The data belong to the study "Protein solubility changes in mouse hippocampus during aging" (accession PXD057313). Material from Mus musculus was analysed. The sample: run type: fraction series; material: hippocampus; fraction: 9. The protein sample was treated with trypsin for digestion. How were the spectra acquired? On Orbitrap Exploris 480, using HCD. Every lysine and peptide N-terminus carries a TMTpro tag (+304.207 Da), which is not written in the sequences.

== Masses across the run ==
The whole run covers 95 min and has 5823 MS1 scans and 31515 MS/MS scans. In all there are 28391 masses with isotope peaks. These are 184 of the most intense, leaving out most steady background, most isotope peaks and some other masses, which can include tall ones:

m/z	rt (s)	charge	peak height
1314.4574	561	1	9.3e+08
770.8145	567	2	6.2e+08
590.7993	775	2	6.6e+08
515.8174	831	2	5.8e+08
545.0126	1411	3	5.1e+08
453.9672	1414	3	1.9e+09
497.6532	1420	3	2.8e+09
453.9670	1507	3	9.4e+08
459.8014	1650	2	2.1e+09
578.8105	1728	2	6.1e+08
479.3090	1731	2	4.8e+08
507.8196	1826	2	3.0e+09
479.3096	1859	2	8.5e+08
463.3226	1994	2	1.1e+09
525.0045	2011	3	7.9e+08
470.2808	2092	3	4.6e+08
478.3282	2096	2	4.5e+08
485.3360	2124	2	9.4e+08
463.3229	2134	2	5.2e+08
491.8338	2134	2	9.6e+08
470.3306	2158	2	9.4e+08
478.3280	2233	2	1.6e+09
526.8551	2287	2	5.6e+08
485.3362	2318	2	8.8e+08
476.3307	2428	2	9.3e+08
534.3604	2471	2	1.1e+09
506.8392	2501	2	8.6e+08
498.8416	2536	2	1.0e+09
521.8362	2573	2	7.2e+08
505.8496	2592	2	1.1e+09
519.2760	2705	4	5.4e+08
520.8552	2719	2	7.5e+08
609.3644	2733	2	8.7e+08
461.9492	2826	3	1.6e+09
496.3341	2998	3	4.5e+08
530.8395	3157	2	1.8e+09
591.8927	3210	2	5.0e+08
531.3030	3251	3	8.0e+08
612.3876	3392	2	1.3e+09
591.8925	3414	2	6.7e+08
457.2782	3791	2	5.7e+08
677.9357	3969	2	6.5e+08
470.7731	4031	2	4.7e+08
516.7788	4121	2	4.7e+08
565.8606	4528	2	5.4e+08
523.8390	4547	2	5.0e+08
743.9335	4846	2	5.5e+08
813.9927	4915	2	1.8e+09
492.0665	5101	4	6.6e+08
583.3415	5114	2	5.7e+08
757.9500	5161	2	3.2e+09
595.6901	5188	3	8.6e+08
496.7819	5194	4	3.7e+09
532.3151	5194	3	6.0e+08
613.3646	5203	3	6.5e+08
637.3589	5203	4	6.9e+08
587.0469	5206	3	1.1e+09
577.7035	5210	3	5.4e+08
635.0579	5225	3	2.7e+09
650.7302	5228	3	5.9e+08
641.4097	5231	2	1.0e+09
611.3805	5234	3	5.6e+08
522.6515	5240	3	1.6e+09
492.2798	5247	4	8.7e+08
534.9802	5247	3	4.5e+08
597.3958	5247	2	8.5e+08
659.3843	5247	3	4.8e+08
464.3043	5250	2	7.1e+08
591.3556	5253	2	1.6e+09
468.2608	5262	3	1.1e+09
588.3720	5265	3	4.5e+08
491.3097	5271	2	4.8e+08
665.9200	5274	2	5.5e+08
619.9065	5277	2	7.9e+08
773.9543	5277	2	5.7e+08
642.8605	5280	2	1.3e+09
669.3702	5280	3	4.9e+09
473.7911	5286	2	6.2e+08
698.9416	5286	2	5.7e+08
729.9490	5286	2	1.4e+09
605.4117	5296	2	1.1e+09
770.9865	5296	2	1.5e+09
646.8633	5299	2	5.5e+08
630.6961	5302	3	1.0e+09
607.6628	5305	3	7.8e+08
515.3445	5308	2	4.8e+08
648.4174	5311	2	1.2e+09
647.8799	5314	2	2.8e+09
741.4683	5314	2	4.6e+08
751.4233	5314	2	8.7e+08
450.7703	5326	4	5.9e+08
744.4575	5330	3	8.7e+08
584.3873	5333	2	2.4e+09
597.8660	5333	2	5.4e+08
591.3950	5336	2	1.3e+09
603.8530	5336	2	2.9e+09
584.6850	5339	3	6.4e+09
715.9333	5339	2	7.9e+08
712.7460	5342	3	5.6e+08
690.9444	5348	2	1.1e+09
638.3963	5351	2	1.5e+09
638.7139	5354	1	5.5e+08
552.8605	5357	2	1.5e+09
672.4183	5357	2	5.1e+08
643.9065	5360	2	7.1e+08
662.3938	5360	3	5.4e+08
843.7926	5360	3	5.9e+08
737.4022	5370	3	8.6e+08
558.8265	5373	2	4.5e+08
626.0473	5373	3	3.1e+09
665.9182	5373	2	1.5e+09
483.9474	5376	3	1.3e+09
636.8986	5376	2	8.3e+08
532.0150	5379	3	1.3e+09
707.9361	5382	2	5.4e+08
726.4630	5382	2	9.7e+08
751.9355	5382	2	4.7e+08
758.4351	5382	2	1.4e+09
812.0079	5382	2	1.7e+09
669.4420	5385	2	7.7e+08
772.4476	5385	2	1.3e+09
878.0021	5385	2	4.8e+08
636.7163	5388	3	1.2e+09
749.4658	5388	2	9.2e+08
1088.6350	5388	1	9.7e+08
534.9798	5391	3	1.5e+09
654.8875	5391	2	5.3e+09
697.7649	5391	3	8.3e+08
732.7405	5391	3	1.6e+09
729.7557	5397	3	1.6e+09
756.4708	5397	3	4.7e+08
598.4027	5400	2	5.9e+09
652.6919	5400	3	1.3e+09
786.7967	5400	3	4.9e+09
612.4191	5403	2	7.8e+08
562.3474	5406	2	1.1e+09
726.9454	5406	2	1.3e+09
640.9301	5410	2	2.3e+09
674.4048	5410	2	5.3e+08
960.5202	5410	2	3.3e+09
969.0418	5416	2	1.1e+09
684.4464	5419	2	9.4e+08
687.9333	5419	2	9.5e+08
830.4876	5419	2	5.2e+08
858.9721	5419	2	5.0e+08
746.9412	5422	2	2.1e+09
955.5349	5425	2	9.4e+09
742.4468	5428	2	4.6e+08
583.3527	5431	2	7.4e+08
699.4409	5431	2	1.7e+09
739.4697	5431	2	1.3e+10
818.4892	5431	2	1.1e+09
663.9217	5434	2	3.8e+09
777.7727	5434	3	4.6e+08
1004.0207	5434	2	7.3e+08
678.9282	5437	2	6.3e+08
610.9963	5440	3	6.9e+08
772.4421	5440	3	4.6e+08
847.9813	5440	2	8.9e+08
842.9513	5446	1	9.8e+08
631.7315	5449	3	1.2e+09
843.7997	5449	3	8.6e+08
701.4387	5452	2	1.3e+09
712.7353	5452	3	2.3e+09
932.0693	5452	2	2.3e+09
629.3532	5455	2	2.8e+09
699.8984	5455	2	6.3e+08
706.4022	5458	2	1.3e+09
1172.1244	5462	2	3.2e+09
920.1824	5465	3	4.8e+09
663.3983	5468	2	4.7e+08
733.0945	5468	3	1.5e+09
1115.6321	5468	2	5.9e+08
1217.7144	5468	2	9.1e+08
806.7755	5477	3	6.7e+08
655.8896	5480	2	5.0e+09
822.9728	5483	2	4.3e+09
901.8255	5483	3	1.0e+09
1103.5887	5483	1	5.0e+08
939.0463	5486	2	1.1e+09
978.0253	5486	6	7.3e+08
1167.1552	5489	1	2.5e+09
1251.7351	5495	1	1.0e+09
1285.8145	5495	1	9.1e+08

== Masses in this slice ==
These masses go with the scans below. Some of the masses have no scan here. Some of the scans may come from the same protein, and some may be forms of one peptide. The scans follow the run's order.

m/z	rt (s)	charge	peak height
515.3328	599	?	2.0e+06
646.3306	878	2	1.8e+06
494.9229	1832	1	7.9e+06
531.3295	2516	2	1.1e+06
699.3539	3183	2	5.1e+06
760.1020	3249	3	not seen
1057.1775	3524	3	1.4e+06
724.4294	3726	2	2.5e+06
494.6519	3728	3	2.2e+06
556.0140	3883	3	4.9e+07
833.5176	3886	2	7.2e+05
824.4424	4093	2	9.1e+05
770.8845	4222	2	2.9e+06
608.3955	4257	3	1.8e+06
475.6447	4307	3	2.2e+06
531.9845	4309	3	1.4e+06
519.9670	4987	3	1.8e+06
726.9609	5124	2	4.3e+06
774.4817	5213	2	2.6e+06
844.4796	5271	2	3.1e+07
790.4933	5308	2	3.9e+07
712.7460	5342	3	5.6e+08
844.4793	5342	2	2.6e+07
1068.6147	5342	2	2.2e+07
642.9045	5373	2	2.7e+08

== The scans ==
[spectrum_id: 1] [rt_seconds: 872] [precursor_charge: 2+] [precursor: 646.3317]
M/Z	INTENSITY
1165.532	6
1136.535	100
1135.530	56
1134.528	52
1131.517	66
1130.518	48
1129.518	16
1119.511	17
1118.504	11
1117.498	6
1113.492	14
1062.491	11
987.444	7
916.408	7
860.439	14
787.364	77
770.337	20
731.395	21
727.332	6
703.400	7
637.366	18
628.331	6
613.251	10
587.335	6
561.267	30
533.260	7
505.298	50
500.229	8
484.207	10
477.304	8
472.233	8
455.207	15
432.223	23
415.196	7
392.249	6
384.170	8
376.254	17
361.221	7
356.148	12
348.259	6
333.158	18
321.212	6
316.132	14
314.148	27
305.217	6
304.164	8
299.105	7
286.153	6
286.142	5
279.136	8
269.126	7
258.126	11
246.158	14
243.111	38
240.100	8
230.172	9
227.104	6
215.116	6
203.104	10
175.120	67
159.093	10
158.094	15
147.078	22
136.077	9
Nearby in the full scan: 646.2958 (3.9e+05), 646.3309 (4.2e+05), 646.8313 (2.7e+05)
Leading candidate: AEPEEQER
Posterior probability: 0.99
Other candidates: none close
From: UBX domain-containing protein 2B (Ubxn2b, Q0KL01)
Fragment ions: 158.09 -> y1-NH3 | 175.12 -> y1 | 286.15 -> y2-H2O | 304.16 -> y2 | 305.22 -> whole tag | 348.26 -> a1 | 356.15 -> int(EPE) | 376.25 -> b1 | 415.20 -> y3-NH3 | 432.22 -> y3 | 477.30 -> a2 | 484.21 -> int(PEEQ) | 505.30 -> b2 | 561.27 -> y4 | 613.25 -> int(PEEQE) | 703.40 -> a4 | 731.40 -> b4 | 770.34 -> y6-NH3 | 787.36 -> y6 | 860.44 -> b5 | 916.41 -> y7

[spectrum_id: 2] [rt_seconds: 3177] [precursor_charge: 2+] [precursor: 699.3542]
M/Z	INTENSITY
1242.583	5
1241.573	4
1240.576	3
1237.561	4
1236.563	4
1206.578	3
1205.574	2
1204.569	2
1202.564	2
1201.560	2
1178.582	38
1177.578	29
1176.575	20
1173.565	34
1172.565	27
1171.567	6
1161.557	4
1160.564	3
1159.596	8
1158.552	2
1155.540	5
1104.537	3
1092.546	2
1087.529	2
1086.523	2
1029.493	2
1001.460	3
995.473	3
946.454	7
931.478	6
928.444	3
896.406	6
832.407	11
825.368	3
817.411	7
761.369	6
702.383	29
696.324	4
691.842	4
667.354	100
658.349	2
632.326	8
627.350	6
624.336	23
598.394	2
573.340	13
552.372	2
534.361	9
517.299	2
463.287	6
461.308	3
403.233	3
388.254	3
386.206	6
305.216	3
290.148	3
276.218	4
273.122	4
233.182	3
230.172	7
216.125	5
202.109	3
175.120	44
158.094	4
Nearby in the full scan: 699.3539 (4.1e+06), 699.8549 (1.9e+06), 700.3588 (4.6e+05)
Leading candidate: M[+15.9949]EDEAVLDR
Posterior probability: 0.99
Other candidates: none close
From: Electrogenic sodium bicarbonate cotransporter 1 (Slc4a4, O88343)
Fragment ions: 158.09 -> y1-NH3 | 175.12 -> y1 | 273.12 -> y2-NH3 | 290.15 -> y2 | 305.22 -> whole tag | 386.21 -> y3-NH3 | 403.23 -> y3 | 517.30 -> b2-CH4SO | 573.34 -> y5 | 632.33 -> b3-CH4SO | 667.35 -> parent-CH4SO++ | 696.32 -> b3 | 702.38 -> y6 | 761.37 -> b4-CH4SO | 817.41 -> y7 | 825.37 -> b4 | 832.41 -> b5-CH4SO | 896.41 -> b5 | 928.44 -> y8-H2O | 931.48 -> b6-CH4SO | 946.45 -> y8 | 995.47 -> b6 | 1159.60 -> b8-CH4SO | 1205.57 -> b8-H2O | 1206.58 -> b8-H2O isotope

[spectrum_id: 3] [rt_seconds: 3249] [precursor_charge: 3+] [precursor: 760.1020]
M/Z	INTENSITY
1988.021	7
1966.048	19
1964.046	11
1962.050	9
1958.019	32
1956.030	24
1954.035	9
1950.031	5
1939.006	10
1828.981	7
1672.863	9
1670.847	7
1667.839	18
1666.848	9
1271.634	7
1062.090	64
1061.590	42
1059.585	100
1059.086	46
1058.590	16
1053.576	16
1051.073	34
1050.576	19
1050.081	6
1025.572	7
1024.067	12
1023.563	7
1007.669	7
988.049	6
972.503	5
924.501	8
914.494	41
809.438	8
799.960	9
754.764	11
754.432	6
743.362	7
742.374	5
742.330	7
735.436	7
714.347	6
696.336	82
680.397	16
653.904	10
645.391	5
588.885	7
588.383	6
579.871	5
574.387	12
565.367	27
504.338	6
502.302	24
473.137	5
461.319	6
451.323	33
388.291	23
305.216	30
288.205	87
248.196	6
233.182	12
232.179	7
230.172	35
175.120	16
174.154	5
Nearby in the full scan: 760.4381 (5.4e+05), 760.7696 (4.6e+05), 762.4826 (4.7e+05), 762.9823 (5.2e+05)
Leading candidate: RKNPAMYENDK
Posterior probability: 0.99
Other candidates: none close
From: Cytochrome b-c1 complex subunit 8 (Uqcrq, Q9CQ69)
Fragment ions: 305.22 -> whole tag | 451.32 -> y1 | 461.32 -> b1 | 504.34 -> b3++ | 579.87 -> b5-NH3++ | 588.38 -> b5++ | 588.89 -> b5++ isotope | 645.39 -> b6-NH3++ | 653.90 -> b6++ | 680.40 -> y3 | 735.44 -> b7++ | 754.43 -> parent-NH3+++ | 754.76 -> parent-NH3+++ isotope | 799.96 -> b8++ | 809.44 -> y4 | 914.49 -> b10++ | 972.50 -> y5 | 1007.67 -> b3 | 1271.63 -> y8

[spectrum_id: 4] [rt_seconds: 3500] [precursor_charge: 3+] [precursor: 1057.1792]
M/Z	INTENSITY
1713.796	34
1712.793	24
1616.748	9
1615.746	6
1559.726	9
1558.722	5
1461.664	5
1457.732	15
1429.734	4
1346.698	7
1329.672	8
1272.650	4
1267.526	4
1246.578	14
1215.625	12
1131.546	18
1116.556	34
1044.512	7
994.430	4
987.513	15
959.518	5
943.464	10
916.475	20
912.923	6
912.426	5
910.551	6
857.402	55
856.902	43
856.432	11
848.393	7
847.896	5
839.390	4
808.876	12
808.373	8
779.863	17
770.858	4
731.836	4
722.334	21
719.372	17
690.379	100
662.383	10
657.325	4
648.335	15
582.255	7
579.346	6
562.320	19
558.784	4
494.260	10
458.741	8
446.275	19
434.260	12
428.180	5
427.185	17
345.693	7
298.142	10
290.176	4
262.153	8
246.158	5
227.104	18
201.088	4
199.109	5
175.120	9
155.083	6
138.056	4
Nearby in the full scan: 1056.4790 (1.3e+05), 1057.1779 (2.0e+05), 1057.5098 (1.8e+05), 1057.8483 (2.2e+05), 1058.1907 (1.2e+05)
Leading candidate: EQQPEAEVGGQPGPSQDSTSHASDTVAR
Posterior probability: 0.99
Other candidates: none close
From: Kinase non-catalytic C-lobe domain-containing protein 1 (Kndc1, Q0KK55)
Fragment ions: 155.08 -> int(PG) | 175.12 -> y1 | 199.11 -> int(PE-CO) | 201.09 -> int(EA) | 227.10 -> int(PE) | 246.16 -> y2 | 298.14 -> int(PEA) | 427.19 -> int(PEAE) | 428.18 -> int(PSQD) | 434.26 -> b1 | 446.28 -> y4 | 562.32 -> b2 | 582.26 -> int(PGPSQD) | 648.34 -> y6 | 662.38 -> a3 | 690.38 -> b3 | 719.37 -> y7 | 722.33 -> y14-H2O++ | 770.86 -> y15-H2O++ | 779.86 -> y15++ | 808.37 -> y16++ | 808.88 -> y16++ isotope | 847.90 -> y17-H2O++ | 848.39 -> y17-NH3++ | 856.43 -> y8 | 856.90 -> y17++ | 857.40 -> y17++ isotope | 916.48 -> b5 | 943.46 -> y9 | 959.52 -> a6 | 987.51 -> b6 | 1044.51 -> y10 | 1116.56 -> b7 | 1131.55 -> y11 | 1215.63 -> b8 | 1246.58 -> y12 | 1272.65 -> b9 | 1329.67 -> b10 | 1429.73 -> a11 | 1457.73 -> b11 | 1461.66 -> y14 | 1558.72 -> y15 | 1615.75 -> y16 | 1616.75 -> y16 isotope | 1712.79 -> y17 | 1713.80 -> y17 isotope

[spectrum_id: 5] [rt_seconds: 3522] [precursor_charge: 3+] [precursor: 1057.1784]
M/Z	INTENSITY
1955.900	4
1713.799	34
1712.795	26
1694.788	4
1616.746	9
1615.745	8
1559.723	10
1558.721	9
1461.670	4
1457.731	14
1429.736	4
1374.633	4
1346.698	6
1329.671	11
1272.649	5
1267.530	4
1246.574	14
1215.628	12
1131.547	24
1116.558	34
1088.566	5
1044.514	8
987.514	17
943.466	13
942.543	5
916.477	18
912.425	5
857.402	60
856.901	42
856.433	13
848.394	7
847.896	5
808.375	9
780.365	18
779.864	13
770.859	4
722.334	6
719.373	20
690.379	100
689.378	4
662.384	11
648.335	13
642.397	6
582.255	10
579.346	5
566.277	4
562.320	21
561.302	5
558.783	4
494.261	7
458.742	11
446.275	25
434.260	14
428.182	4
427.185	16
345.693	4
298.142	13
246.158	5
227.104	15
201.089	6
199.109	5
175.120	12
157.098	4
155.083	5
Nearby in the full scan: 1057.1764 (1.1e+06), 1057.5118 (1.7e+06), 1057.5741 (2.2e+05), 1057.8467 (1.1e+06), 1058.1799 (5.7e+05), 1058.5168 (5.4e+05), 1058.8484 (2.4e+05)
Same precursor as scan 4 and at about the same time. The peaks in common include that scan's y12, y14, y15, y15++, y16, y16++, y17 and y17++.
Leading candidate: EQQPEAEVGGQPGPSQDSTSHASDTVAR
Posterior probability: 0.99
Other candidates: none close
From: Kinase non-catalytic C-lobe domain-containing protein 1 (Kndc1, Q0KK55)
Fragment ions: 155.08 -> int(PG) | 157.10 -> int(VG) | 175.12 -> y1 | 199.11 -> int(PE-CO) | 201.09 -> int(EA) | 227.10 -> int(PE) | 246.16 -> y2 | 298.14 -> int(PEA) | 427.19 -> int(PEAE) | 428.18 -> int(PSQD) | 434.26 -> b1 | 446.28 -> y4 | 561.30 -> y5 | 562.32 -> b2 | 566.28 -> y11++ | 582.26 -> int(PGPSQD) | 648.34 -> y6 | 662.38 -> a3 | 690.38 -> b3 | 719.37 -> y7 | 722.33 -> y14-H2O++ | 770.86 -> y15-H2O++ | 779.86 -> y15++ | 780.37 -> y15++ isotope | 808.38 -> y16++ | 847.90 -> y17-H2O++ | 848.39 -> y17-NH3++ | 856.43 -> y8 | 856.90 -> y17++ | 857.40 -> y17++ isotope | 912.43 -> y18-NH3++ | 916.48 -> b5 | 943.47 -> y9 | 987.51 -> b6 | 1044.51 -> y10 | 1088.57 -> a7 | 1116.56 -> b7 | 1131.55 -> y11 | 1215.63 -> b8 | 1246.57 -> y12 | 1272.65 -> b9 | 1329.67 -> b10 | 1374.63 -> y13 | 1429.74 -> a11 | 1457.73 -> b11 | 1461.67 -> y14 | 1558.72 -> y15 | 1559.72 -> y15 isotope | 1615.75 -> y16 | 1616.75 -> y16 isotope | 1694.79 -> y17-H2O | 1712.80 -> y17 | 1713.80 -> y17 isotope

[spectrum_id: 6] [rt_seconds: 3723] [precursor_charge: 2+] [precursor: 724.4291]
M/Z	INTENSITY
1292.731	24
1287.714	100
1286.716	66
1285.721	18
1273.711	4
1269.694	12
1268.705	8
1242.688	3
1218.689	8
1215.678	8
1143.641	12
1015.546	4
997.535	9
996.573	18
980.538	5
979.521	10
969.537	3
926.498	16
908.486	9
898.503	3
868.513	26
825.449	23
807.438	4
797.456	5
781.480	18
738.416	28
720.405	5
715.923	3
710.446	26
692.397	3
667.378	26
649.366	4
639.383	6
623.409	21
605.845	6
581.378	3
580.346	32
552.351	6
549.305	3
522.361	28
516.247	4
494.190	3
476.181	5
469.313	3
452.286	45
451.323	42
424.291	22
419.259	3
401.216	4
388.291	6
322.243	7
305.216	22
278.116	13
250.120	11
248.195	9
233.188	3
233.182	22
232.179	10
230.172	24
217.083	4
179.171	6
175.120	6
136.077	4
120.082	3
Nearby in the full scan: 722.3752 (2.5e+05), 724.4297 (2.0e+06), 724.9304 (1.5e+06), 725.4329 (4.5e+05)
Leading candidate: FQSASTAK
Posterior probability: 0.99
Other candidates: none close
From: Splicing regulator ARVCF (Arvcf, P98203)
Fragment ions: 120.08 -> immonium F | 305.22 -> whole tag | 424.29 -> a1 | 451.32 -> y1 | 452.29 -> b1 | 522.36 -> y2 | 552.35 -> a2 | 580.35 -> b2 | 623.41 -> y3 | 639.38 -> a3 | 649.37 -> b3-H2O | 667.38 -> b3 | 710.45 -> y4 | 720.41 -> b4-H2O | 738.42 -> b4 | 781.48 -> y5 | 797.46 -> a5 | 807.44 -> b5-H2O | 825.45 -> b5 | 868.51 -> y6 | 898.50 -> a6 | 908.49 -> b6-H2O | 926.50 -> b6 | 969.54 -> a7 | 979.52 -> b7-H2O | 996.57 -> y7 | 997.54 -> b7

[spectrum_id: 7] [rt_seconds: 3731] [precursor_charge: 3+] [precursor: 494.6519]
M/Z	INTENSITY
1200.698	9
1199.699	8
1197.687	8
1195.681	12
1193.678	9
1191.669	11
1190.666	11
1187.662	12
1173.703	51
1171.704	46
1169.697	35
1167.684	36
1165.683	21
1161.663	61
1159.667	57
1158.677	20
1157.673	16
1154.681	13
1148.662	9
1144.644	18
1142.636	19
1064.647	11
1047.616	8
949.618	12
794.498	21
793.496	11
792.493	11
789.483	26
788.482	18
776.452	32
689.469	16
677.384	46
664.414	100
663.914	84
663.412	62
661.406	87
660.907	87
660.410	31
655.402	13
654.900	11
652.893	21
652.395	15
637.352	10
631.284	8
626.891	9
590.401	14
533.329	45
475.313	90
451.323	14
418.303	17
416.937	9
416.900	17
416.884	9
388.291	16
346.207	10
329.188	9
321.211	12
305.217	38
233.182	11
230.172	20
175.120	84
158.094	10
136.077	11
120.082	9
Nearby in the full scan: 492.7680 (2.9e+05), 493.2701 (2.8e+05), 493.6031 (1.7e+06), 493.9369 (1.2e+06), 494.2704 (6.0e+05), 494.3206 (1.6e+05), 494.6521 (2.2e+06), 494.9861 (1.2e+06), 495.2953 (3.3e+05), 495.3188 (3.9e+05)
Leading candidate: LDSGVVKR
Posterior probability: 0.98
Other candidates: none close
From: Serine/threonine-protein kinase DCLK1 (Dclk1, Q9JLM8) (or a close relative)
Fragment ions: 158.09 -> y1-NH3 | 175.12 -> y1 | 305.22 -> whole tag | 418.30 -> b1 | 475.31 -> y6++ | 533.33 -> b2 | 590.40 -> y2-NH3 | 677.38 -> b4 | 689.47 -> y3-NH3 | 776.45 -> b5 | 949.62 -> y6 | 1047.62 -> y7-NH3 | 1064.65 -> y7

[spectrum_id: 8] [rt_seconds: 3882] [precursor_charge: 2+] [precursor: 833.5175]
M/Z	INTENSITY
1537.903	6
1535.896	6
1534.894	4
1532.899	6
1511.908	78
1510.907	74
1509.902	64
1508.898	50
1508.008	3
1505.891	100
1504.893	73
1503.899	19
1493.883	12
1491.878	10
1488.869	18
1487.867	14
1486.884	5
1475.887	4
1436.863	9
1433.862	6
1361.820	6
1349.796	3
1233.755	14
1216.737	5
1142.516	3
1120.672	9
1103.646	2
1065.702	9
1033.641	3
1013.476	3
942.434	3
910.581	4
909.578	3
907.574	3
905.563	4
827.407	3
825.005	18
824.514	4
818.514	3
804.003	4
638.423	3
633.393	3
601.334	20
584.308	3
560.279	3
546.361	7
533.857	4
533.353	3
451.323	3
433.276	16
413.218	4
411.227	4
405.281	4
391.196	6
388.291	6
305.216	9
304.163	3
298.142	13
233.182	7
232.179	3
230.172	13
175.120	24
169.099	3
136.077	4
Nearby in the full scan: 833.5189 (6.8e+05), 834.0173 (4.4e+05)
Leading candidate: QLSKPLSER
Posterior probability: 0.99
Other candidates: none close
From: Phosphofurin acidic cluster sorting protein 1 (Pacs1, Q8K212)
Fragment ions: 175.12 -> y1 | 304.16 -> y2 | 305.22 -> whole tag | 391.20 -> y3 | 405.28 -> a1 | 433.28 -> b1 | 533.35 -> b4++ | 533.86 -> b4++ isotope | 546.36 -> b2 | 584.31 -> y5-NH3 | 601.33 -> y5 | 633.39 -> b3 | 638.42 -> b6++ | 824.51 -> parent-H2O++ | 825.01 -> parent-NH3++ | 1033.64 -> y6 | 1065.70 -> b4 | 1103.65 -> y7-NH3 | 1120.67 -> y7 | 1216.74 -> y8-NH3 | 1233.76 -> y8

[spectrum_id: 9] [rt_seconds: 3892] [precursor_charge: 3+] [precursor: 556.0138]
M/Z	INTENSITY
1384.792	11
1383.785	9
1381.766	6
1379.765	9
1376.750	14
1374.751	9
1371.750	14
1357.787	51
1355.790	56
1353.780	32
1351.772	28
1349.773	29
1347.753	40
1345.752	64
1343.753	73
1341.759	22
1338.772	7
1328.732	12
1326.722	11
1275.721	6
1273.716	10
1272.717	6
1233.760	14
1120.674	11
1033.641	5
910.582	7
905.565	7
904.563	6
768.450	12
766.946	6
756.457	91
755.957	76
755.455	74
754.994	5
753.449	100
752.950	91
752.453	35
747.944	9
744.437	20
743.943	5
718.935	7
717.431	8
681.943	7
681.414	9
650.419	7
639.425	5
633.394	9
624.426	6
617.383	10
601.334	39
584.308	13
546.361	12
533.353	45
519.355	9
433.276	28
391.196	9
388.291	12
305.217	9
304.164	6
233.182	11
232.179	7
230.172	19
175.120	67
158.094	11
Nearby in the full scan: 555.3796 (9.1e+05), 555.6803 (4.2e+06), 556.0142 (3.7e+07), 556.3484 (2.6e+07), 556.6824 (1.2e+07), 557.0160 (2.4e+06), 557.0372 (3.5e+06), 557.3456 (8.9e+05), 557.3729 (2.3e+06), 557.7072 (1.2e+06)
Same neutral mass as scan 8, at another charge and at about the same time. Shared peaks include that scan's b4++, y1, y2, y3, y5, y6, y7 and y8.
Leading candidate: QLSKPLSER
Posterior probability: 0.99
Other candidates: none close
From: Phosphofurin acidic cluster sorting protein 1 (Pacs1, Q8K212)
Fragment ions: 158.09 -> y1-NH3 | 175.12 -> y1 | 304.16 -> y2 | 305.22 -> whole tag | 391.20 -> y3 | 433.28 -> b1 | 533.35 -> b4++ | 546.36 -> b2 | 584.31 -> y5-NH3 | 601.33 -> y5 | 617.38 -> y8++ | 633.39 -> b3 | 681.94 -> b7++ | 1033.64 -> y6 | 1120.67 -> y7 | 1233.76 -> y8

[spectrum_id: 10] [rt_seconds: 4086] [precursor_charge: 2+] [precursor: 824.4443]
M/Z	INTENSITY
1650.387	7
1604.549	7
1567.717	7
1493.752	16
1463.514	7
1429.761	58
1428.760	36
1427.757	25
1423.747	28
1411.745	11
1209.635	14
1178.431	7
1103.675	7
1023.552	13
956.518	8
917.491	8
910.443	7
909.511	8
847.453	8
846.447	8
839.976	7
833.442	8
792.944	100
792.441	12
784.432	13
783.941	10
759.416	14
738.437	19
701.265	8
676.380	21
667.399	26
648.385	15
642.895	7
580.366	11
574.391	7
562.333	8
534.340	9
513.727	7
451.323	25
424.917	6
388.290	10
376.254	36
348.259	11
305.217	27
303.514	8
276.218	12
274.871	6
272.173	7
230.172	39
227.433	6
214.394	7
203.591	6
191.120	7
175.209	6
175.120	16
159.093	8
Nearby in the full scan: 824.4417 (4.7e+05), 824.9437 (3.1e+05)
Leading candidate: AWNM[+15.9949]SASEK
Posterior probability: 0.99
Other candidates: none close
From: Threonine synthase-like 1 (Thnsl1, Q8BH55)
Fragment ions: 159.09 -> immonium W | 305.22 -> whole tag | 348.26 -> a1 | 376.25 -> b1 | 451.32 -> y1 | 534.34 -> a2 | 562.33 -> b2 | 580.37 -> y2 | 648.39 -> a3 | 667.40 -> y3 | 676.38 -> b3 | 738.44 -> y4 | 759.42 -> b4-CH4SO | 792.44 -> parent-CH4SO++ | 846.45 -> b5-CH4SO | 847.45 -> b5-CH4SO isotope | 910.44 -> b5 | 917.49 -> b6-CH4SO

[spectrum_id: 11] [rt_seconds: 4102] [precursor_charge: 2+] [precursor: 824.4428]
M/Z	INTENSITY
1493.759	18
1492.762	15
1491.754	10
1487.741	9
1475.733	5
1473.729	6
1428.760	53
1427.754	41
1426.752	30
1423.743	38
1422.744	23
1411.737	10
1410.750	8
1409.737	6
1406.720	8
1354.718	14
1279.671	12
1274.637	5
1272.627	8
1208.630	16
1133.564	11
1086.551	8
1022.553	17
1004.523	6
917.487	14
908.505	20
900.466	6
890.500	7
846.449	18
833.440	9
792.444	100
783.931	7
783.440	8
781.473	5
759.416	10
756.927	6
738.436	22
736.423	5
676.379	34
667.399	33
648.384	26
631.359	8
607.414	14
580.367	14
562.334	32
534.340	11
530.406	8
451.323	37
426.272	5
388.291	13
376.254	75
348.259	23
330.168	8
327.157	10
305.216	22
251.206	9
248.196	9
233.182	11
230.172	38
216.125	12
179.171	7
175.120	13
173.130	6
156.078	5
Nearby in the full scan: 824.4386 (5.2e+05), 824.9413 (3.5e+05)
The same precursor as scan 10 and at about the same time. Recurring here: scan 10's b1, b2, b3, y1, y2, y3 and y4.
Leading candidate: AWNM[+15.9949]SASEK
Posterior probability: 0.99
Other candidates: none close
From: Threonine synthase-like 1 (Thnsl1, Q8BH55)
Fragment ions: 305.22 -> whole tag | 348.26 -> a1 | 376.25 -> b1 | 451.32 -> y1 | 534.34 -> a2 | 562.33 -> b2 | 580.37 -> y2 | 648.38 -> a3 | 667.40 -> y3 | 676.38 -> b3 | 738.44 -> y4 | 759.42 -> b4-CH4SO | 792.44 -> parent-CH4SO++ | 846.45 -> b5-CH4SO | 908.51 -> y6-CH4SO | 917.49 -> b6-CH4SO | 1004.52 -> b7-CH4SO | 1022.55 -> y7-CH4SO | 1086.55 -> y7 | 1133.56 -> b8-CH4SO | 1208.63 -> y8-CH4SO | 1272.63 -> y8

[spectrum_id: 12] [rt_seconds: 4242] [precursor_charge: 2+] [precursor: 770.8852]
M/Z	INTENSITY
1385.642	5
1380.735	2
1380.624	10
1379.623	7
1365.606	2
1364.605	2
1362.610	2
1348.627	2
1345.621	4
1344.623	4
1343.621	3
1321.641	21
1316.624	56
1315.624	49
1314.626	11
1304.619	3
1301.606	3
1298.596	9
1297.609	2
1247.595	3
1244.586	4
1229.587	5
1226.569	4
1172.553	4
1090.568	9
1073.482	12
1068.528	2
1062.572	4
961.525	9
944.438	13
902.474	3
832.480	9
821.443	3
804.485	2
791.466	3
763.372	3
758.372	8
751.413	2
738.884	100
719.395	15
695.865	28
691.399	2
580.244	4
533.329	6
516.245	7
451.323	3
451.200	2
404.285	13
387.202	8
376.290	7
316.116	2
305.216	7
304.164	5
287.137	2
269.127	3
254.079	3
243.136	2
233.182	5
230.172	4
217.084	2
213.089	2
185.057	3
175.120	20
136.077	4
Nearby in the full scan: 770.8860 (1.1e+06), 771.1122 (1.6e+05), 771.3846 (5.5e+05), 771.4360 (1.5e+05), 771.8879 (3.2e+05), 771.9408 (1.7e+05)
Leading candidate: VEGELEEM[+15.9949]ER
Posterior probability: 0.99
Other candidates: none close
From: Myosin-10 (Myh10, Q61879)
Fragment ions: 175.12 -> y1 | 287.14 -> y2-NH3 | 304.16 -> y2 | 305.22 -> whole tag | 376.29 -> a1 | 387.20 -> y3-CH4SO | 404.29 -> b1 | 451.20 -> y3 | 516.25 -> y4-CH4SO | 533.33 -> b2 | 580.24 -> y4 | 691.40 -> a4 | 719.40 -> b4 | 738.88 -> parent-CH4SO++ | 758.37 -> y6-CH4SO | 804.49 -> a5 | 832.48 -> b5 | 944.44 -> y8-CH4SO | 961.53 -> b6 | 1062.57 -> a7 | 1073.48 -> y9-CH4SO | 1090.57 -> b7 | 1348.63 -> b9-H2O

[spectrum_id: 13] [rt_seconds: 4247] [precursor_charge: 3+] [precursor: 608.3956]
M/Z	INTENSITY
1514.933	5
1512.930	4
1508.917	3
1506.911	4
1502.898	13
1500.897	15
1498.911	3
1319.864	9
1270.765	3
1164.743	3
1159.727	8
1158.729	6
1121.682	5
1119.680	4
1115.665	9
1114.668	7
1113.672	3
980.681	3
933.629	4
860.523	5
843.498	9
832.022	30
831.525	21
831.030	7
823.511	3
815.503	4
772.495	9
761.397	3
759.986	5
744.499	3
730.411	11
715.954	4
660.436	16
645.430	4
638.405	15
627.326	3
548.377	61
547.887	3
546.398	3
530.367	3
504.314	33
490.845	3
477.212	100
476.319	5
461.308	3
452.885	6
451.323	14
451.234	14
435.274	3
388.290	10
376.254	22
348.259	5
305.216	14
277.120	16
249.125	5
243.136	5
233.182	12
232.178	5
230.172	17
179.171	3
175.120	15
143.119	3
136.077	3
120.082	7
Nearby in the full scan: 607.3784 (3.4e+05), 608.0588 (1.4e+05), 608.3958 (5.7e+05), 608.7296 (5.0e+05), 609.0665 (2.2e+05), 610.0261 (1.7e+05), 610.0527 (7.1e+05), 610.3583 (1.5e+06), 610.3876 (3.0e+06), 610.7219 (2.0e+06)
Leading candidate: AQPELKPK
Posterior probability: 0.99
Other candidates: none close
From: Protein FAM193A (Fam193a, Q8CGI1)
Fragment ions: 305.22 -> whole tag | 348.26 -> a1 | 376.25 -> b1 | 451.32 -> y1 | 476.32 -> a2 | 490.85 -> y3++ | 504.31 -> b2 | 530.37 -> y2-H2O | 548.38 -> y2 | 638.41 -> b6++ | 660.44 -> y6++ | 715.95 -> y7-NH3++ | 730.41 -> b4 | 772.50 -> int(PELK) | 815.50 -> a5 | 843.50 -> b5 | 980.68 -> y3 | 1319.86 -> y6

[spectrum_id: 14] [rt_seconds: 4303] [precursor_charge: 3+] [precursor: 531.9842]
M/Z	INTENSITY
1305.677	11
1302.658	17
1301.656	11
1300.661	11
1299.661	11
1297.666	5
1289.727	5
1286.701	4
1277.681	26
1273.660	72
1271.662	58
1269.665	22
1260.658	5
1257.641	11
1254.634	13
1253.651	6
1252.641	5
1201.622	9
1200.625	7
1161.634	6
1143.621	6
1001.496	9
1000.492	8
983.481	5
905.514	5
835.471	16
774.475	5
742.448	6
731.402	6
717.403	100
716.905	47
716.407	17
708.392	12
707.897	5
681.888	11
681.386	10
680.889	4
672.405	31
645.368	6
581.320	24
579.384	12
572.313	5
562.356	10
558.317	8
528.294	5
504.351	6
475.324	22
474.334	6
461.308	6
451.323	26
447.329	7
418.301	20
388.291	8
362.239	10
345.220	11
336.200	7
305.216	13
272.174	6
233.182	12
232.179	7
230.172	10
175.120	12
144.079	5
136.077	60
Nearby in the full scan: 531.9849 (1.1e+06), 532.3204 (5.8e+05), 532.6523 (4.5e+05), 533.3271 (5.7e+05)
Leading candidate: IRDYYQK
Posterior probability: 0.98
Other candidates: none close
From: Slit homolog 2 protein (Slit2, Q9R1B9)
Fragment ions: 136.08 -> immonium Y | 305.22 -> whole tag | 345.22 -> b3++ | 418.30 -> b1 | 451.32 -> y1 | 562.36 -> y2-NH3 | 572.31 -> b6++ | 579.38 -> y2 | 672.41 -> b3-NH3 | 742.45 -> y3 | 835.47 -> b4-NH3 | 905.51 -> y4 | 1143.62 -> b6

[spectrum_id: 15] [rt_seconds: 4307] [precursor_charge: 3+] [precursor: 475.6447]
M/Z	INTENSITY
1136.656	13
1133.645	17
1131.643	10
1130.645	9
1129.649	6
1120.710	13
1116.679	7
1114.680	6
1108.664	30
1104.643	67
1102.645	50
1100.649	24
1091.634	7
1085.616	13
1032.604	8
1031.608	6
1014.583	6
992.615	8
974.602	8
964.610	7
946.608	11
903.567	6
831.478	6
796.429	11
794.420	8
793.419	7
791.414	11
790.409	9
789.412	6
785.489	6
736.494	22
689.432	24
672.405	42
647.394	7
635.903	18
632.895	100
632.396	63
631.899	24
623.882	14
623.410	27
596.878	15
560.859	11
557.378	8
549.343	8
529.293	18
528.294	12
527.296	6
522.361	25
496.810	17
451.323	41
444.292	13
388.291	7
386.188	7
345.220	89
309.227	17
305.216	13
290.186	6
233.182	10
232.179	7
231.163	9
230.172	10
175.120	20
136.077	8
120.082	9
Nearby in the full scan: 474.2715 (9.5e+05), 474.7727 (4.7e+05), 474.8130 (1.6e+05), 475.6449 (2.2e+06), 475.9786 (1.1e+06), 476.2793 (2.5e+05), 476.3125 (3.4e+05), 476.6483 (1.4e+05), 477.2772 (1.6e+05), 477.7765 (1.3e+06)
Leading candidate: RIDITAK
Posterior probability: 0.99
Other candidates: none close
From: Non-homologous end joining factor IFFO1 (Iffo1, Q8BXL9) (or a close relative)
Fragment ions: 231.16 -> b1++ | 305.22 -> whole tag | 345.22 -> b3++ | 451.32 -> y1 | 522.36 -> y2 | 557.38 -> b2-NH3 | 623.41 -> y3 | 672.41 -> b3-NH3 | 689.43 -> b3 | 736.49 -> y4 | 785.49 -> b4-NH3 | 903.57 -> b5 | 946.61 -> a6 | 964.61 -> y6 | 974.60 -> b6

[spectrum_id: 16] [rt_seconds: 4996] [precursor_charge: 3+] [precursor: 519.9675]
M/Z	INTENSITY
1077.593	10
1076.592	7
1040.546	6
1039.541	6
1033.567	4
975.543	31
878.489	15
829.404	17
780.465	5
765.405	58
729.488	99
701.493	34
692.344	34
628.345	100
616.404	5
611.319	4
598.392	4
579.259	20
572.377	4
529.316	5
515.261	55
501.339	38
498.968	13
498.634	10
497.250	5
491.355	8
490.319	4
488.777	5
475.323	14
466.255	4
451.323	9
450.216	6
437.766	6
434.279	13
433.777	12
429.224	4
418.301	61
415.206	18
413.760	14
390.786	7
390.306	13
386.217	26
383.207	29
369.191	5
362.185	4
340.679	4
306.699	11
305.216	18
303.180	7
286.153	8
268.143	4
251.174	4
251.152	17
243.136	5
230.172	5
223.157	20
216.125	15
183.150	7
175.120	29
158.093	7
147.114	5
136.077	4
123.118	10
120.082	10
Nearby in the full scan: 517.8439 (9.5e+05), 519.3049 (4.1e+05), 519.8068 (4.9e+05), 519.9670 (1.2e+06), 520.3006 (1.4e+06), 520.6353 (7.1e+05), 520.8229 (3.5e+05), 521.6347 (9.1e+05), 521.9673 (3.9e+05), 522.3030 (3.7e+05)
Leading candidate: LTPLHLEM[+15.9949]QR
Posterior probability: 0.99
Other candidates: none close
From: Cell cycle and apoptosis regulator protein 2 (Ccar2, Q8VDP4)
Fragment ions: 158.09 -> y1-NH3 | 175.12 -> y1 | 223.16 -> int(LH-CO) | 243.14 -> int(LE) | 251.15 -> int(LH) | 286.15 -> y2-NH3 | 303.18 -> y2 | 305.22 -> whole tag | 383.21 -> y6-CH4SO++ | 386.22 -> y3-CH4SO | 390.31 -> a1 | 415.21 -> y6++ | 418.30 -> b1 | 433.78 -> b5++ | 434.28 -> b5++ isotope | 450.22 -> y3 | 490.32 -> b6++ | 491.36 -> a2 | 498.63 -> parent-CH4SO+++ | 498.97 -> parent-CH4SO+++ isotope | 501.34 -> b2-H2O | 515.26 -> y4-CH4SO | 579.26 -> y4 | 598.39 -> b3-H2O | 616.40 -> b3 | 628.35 -> y5-CH4SO | 692.34 -> y5 | 701.49 -> a4 | 729.49 -> b4 | 765.41 -> y6-CH4SO | 829.40 -> y6 | 878.49 -> y7-CH4SO | 975.54 -> y8-CH4SO | 1039.54 -> y8 | 1040.55 -> y8 isotope | 1076.59 -> y9-CH4SO

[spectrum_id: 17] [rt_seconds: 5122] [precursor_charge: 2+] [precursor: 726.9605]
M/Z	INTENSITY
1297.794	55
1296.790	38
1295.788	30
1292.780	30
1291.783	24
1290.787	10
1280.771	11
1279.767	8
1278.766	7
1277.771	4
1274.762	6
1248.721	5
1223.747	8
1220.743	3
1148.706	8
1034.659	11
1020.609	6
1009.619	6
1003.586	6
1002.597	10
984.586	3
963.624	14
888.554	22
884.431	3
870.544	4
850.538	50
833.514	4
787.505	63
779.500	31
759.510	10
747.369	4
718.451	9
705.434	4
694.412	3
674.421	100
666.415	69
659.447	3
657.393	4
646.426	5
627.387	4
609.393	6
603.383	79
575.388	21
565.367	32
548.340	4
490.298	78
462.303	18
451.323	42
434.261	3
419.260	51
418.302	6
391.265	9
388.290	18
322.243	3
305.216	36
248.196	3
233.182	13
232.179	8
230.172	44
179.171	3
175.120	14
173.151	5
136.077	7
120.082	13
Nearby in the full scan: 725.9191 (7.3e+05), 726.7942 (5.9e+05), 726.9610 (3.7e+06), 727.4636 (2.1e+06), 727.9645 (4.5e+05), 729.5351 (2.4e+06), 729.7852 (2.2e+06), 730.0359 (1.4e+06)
Leading candidate: NAIAITNK
Posterior probability: 0.99
Other candidates: none close
From: Stromal membrane-associated protein 1 (Smap1, Q91VZ6)
Fragment ions: 305.22 -> whole tag | 391.27 -> a1 | 419.26 -> b1 | 451.32 -> y1 | 462.30 -> a2 | 490.30 -> b2 | 548.34 -> y2-NH3 | 565.37 -> y2 | 575.39 -> a3 | 603.38 -> b3 | 646.43 -> a4 | 657.39 -> b4-NH3 | 666.42 -> y3 | 674.42 -> b4 | 718.45 -> parent-NH3++ | 759.51 -> a5 | 779.50 -> y4 | 787.51 -> b5 | 833.51 -> y5-NH3 | 850.54 -> y5 | 870.54 -> b6-H2O | 888.55 -> b6 | 963.62 -> y6 | 984.59 -> b7-H2O | 1002.60 -> b7 | 1034.66 -> y7

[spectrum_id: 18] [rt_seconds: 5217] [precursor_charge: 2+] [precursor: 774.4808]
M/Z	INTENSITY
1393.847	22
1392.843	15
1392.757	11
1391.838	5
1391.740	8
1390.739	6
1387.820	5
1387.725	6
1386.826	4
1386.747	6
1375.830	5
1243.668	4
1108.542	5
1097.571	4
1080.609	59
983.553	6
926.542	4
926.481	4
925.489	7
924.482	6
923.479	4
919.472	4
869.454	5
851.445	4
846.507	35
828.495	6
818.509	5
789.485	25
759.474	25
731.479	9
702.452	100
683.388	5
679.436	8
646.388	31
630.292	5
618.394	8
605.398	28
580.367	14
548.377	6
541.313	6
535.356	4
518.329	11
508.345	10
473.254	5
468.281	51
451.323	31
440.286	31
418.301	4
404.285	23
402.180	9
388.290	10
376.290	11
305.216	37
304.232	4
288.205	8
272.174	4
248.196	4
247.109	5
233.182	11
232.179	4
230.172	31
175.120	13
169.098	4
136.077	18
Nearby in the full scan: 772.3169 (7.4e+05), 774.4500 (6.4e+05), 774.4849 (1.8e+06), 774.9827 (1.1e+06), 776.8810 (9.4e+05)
Leading candidate: VNQLSPPGK
Posterior probability: 0.99
Other candidates: none close
From: BMP/retinoic acid-inducible neural-specific protein 2 (Brinp2, Q6DFY8)
Fragment ions: 305.22 -> whole tag | 376.29 -> a1 | 404.29 -> b1 | 451.32 -> y1 | 508.35 -> y2 | 518.33 -> b2 | 605.40 -> y3 | 618.39 -> a3 | 646.39 -> b3 | 702.45 -> y4 | 731.48 -> a4 | 759.47 -> b4 | 789.49 -> y5 | 818.51 -> a5 | 828.50 -> b5-H2O | 846.51 -> b5 | 926.54 -> b6-NH3 | 1080.61 -> b8-NH3

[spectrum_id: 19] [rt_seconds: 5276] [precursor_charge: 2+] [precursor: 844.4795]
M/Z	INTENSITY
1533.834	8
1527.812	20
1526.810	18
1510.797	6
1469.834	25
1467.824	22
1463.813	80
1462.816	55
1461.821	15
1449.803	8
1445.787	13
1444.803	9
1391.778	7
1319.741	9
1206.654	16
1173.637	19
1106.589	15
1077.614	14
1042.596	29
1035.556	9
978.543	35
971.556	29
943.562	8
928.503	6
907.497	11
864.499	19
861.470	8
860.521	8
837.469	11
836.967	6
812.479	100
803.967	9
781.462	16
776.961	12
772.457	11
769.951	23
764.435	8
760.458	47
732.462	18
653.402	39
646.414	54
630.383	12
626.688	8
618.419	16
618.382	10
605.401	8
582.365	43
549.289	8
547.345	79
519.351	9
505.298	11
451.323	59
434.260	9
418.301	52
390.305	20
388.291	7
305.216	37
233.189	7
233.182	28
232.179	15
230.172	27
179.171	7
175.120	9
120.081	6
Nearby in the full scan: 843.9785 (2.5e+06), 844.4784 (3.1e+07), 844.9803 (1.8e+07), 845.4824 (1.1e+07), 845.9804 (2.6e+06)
Leading candidate: LEVNM[+15.9949]QAMK
Posterior probability: 0.99
Other candidates: none close
From: Myosin-10 (Myh10, Q61879)
Fragment ions: 305.22 -> whole tag | 390.31 -> a1 | 418.30 -> b1 | 451.32 -> y1 | 519.35 -> a2 | 547.35 -> b2 | 582.37 -> y2 | 618.42 -> a3 | 646.41 -> b3 | 653.40 -> y3 | 732.46 -> a4 | 760.46 -> b4 | 764.44 -> y4-NH3 | 781.46 -> y4 | 812.48 -> parent-CH4SO++ | 864.50 -> y5-CH4SO | 907.50 -> b5 | 928.50 -> y5 | 971.56 -> b6-CH4SO | 978.54 -> y6-CH4SO | 1035.56 -> b6 | 1042.60 -> b7-CH4SO | 1077.61 -> y7-CH4SO | 1106.59 -> b7 | 1173.64 -> b8-CH4SO | 1206.65 -> y8-CH4SO

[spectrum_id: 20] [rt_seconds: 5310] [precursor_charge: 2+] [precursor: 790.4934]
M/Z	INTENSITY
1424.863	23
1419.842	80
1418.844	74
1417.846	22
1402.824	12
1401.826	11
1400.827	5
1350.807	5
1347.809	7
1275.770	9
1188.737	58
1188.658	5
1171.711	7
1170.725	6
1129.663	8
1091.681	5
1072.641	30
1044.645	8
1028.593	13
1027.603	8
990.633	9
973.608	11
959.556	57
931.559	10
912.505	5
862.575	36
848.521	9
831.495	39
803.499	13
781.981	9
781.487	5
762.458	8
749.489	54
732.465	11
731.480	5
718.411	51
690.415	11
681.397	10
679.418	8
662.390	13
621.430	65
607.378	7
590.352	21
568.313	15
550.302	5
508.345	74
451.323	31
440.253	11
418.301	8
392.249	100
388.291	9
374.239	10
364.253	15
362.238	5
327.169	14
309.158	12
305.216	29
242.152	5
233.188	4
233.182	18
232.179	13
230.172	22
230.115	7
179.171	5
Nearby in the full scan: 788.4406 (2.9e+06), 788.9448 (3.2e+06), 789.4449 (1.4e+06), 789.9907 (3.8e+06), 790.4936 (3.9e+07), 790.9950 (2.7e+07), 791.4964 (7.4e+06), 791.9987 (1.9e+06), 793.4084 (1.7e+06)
Leading candidate: SPTQLQLGK
Posterior probability: 0.99
Other candidates: none close
From: Rho GTPase-activating protein 32 (Arhgap32, Q811P8)
Fragment ions: 230.12 -> int(TQ) | 242.15 -> int(QL) | 305.22 -> whole tag | 309.16 -> int(PTQ-H2O) | 327.17 -> int(PTQ) | 364.25 -> a1 | 392.25 -> b1 | 440.25 -> int(PTQL) | 451.32 -> y1 | 508.35 -> y2 | 568.31 -> int(PTQLQ) | 590.35 -> b3 | 621.43 -> y3 | 681.40 -> int(PTQLQL) | 690.42 -> a4 | 718.41 -> b4 | 731.48 -> y4-H2O | 732.47 -> y4-NH3 | 749.49 -> y4 | 781.49 -> parent-H2O++ | 781.98 -> parent-NH3++ | 803.50 -> a5 | 831.50 -> b5 | 862.58 -> y5 | 931.56 -> a6 | 959.56 -> b6 | 973.61 -> y6-NH3 | 990.63 -> y6 | 1044.65 -> a7 | 1072.64 -> b7 | 1091.68 -> y7 | 1129.66 -> b8 | 1170.73 -> y8-H2O | 1171.71 -> y8-NH3 | 1188.74 -> y8

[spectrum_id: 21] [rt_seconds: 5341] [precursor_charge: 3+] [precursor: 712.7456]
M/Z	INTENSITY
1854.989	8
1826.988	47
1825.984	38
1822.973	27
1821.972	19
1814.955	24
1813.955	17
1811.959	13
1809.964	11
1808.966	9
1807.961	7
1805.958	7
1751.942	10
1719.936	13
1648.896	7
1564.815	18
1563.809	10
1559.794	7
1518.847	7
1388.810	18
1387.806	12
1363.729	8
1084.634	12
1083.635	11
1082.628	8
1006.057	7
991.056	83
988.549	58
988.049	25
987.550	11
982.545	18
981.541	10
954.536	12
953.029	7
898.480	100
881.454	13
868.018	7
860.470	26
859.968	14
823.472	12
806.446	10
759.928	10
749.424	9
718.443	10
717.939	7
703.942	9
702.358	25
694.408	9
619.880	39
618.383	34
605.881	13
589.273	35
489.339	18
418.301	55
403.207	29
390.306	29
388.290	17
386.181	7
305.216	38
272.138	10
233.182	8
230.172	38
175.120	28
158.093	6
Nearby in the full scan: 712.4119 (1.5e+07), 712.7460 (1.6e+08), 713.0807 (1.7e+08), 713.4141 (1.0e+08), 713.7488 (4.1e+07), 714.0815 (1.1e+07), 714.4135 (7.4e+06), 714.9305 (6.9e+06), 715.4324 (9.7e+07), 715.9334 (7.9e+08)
Leading candidate: IAEMGKPVLGENNR
Posterior probability: 0.99
Other candidates: none close
From: Sodium/calcium exchanger 2 (Slc8a2, Q8K596)
Fragment ions: 158.09 -> y1-NH3 | 175.12 -> y1 | 272.14 -> y2-NH3 | 305.22 -> whole tag | 386.18 -> y3-NH3 | 390.31 -> a1 | 403.21 -> y3 | 418.30 -> b1 | 489.34 -> b2 | 589.27 -> y5 | 618.38 -> b3 | 619.88 -> b6++ | 694.41 -> y10++ | 702.36 -> y6 | 717.94 -> b8++ | 718.44 -> b8++ isotope | 749.42 -> b4 | 759.93 -> y11++ | 806.45 -> b5 | 859.97 -> y13++ | 860.47 -> y13++ isotope | 881.45 -> y8-NH3 | 898.48 -> y8 | 1387.81 -> y10 | 1388.81 -> y10 isotope | 1518.85 -> y11

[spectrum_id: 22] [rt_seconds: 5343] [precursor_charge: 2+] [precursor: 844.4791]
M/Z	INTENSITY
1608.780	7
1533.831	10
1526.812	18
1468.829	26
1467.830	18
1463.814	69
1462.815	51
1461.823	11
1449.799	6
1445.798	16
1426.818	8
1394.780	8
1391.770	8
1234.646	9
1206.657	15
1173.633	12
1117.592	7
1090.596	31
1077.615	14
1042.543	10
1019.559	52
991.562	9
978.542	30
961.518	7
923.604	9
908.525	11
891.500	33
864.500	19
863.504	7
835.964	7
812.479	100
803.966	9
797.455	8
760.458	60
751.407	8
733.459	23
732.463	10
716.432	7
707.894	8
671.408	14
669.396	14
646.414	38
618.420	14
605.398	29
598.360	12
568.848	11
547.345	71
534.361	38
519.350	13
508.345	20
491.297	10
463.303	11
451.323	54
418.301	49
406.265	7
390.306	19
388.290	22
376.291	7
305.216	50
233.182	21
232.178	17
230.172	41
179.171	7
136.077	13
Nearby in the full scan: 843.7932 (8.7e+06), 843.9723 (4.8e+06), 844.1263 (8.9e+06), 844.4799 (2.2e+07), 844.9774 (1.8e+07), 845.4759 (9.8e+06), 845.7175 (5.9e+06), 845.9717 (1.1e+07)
The same precursor as scan 19. A modification may sit on another residue here, which would move the fragments between the two sites. Shared peaks include that scan's b1, b2, b3, b4 and y1.
Leading candidate: LEVNMQAM[+15.9949]K
Posterior probability: 0.99
Other candidates: none close
From: Myosin-10 (Myh10, Q61879)
Fragment ions: 305.22 -> whole tag | 390.31 -> a1 | 418.30 -> b1 | 451.32 -> y1 | 519.35 -> a2 | 534.36 -> y2-CH4SO | 547.35 -> b2 | 598.36 -> y2 | 605.40 -> y3-CH4SO | 618.42 -> a3 | 646.41 -> b3 | 669.40 -> y3 | 732.46 -> a4 | 733.46 -> y4-CH4SO | 760.46 -> b4 | 797.46 -> y4 | 812.48 -> parent-CH4SO++ | 835.96 -> parent-NH3++ | 863.50 -> a5 | 864.50 -> y5-CH4SO | 891.50 -> b5 | 978.54 -> y6-CH4SO | 991.56 -> a6 | 1019.56 -> b6 | 1042.54 -> y6 | 1077.62 -> y7-CH4SO | 1090.60 -> b7 | 1173.63 -> b8-CH4SO | 1206.66 -> y8-CH4SO

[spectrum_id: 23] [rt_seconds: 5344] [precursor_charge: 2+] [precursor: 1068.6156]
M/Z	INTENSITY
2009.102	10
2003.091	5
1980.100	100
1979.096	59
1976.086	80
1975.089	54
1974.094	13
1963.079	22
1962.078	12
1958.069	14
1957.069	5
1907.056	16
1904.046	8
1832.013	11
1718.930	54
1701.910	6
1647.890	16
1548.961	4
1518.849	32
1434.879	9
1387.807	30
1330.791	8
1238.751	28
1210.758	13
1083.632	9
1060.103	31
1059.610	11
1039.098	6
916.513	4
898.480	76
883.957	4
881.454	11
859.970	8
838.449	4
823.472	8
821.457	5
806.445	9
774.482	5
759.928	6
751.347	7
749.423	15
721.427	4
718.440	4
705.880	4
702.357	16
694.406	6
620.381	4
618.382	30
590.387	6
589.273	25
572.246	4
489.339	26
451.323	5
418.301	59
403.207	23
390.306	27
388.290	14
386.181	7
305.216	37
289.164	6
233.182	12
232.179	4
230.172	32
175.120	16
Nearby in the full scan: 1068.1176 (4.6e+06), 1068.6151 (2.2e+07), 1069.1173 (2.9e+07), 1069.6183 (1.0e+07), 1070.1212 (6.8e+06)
The same neutral mass as scan 21, at another charge and at about the same time. Shared peaks include scan 21's y5, y6, y8, y10, y10++, y11, y11++ and y13++.
Leading candidate: IAEMGKPVLGENNR
Posterior probability: 0.99
Other candidates: none close
From: Sodium/calcium exchanger 2 (Slc8a2, Q8K596)
Fragment ions: 175.12 -> y1 | 289.16 -> y2 | 305.22 -> whole tag | 386.18 -> y3-NH3 | 390.31 -> a1 | 403.21 -> y3 | 418.30 -> b1 | 489.34 -> b2 | 572.25 -> y5-NH3 | 589.27 -> y5 | 590.39 -> a3 | 618.38 -> b3 | 694.41 -> y10++ | 702.36 -> y6 | 721.43 -> a4 | 749.42 -> b4 | 759.93 -> y11++ | 774.48 -> b9++ | 806.45 -> b5 | 859.97 -> y13++ | 881.45 -> y8-NH3 | 898.48 -> y8 | 1059.61 -> parent-H2O++ | 1060.10 -> parent-NH3++ | 1210.76 -> a6 | 1238.75 -> b6 | 1330.79 -> y9 | 1387.81 -> y10 | 1434.88 -> b8 | 1518.85 -> y11 | 1647.89 -> y12 | 1701.91 -> y13-NH3 | 1718.93 -> y13

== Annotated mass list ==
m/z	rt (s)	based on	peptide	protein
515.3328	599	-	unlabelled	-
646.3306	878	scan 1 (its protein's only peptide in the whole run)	AEPEEQER	Ubxn2b (rests on one peptide)
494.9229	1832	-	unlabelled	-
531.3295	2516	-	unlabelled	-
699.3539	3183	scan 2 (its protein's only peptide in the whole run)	M[+15.9949]EDEAVLDR	Slc4a4 (rests on one peptide)
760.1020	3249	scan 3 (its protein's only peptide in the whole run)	RKNPAMYENDK	Uqcrq (rests on one peptide)
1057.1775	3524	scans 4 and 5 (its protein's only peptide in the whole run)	EQQPEAEVGGQPGPSQDSTSHASDTVAR	Kndc1 (rests on one peptide)
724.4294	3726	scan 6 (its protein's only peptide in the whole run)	FQSASTAK	Arvcf (rests on one peptide)
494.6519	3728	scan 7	LDSGVVKR	Dclk1 (or a close relative)
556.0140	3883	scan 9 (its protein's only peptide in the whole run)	QLSKPLSER	Pacs1 (rests on one peptide)
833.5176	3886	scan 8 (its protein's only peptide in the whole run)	QLSKPLSER	Pacs1 (rests on one peptide)
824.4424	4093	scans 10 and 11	AWNM[+15.9949]SASEK	Thnsl1
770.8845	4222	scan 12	VEGELEEM[+15.9949]ER	Myh10
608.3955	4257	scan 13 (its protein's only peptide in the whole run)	AQPELKPK	Fam193a (rests on one peptide)
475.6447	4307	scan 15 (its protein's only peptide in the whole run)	RIDITAK	Iffo1 (or a close relative) (rests on one peptide)
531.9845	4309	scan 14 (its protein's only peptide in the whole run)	IRDYYQK	Slit2 (rests on one peptide)
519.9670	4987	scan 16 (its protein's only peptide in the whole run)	LTPLHLEM[+15.9949]QR	Ccar2 (rests on one peptide)
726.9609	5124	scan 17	NAIAITNK	Smap1
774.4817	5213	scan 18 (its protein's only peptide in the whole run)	VNQLSPPGK	Brinp2 (rests on one peptide)
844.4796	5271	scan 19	LEVNM[+15.9949]QAMK	Myh10
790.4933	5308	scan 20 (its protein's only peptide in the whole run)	SPTQLQLGK	Arhgap32 (rests on one peptide)
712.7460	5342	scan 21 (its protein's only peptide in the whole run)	IAEMGKPVLGENNR	Slc8a2 (rests on one peptide)
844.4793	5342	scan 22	LEVNMQAM[+15.9949]K	Myh10
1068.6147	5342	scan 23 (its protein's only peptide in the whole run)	IAEMGKPVLGENNR	Slc8a2 (rests on one peptide)
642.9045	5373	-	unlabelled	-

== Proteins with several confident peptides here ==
- Scans 12, 19 and 22: 2 peptides of Myosin-10 (Myh10, Q61879). These scans cover residues 871-880 and 1565-1573 of its 1976 residues.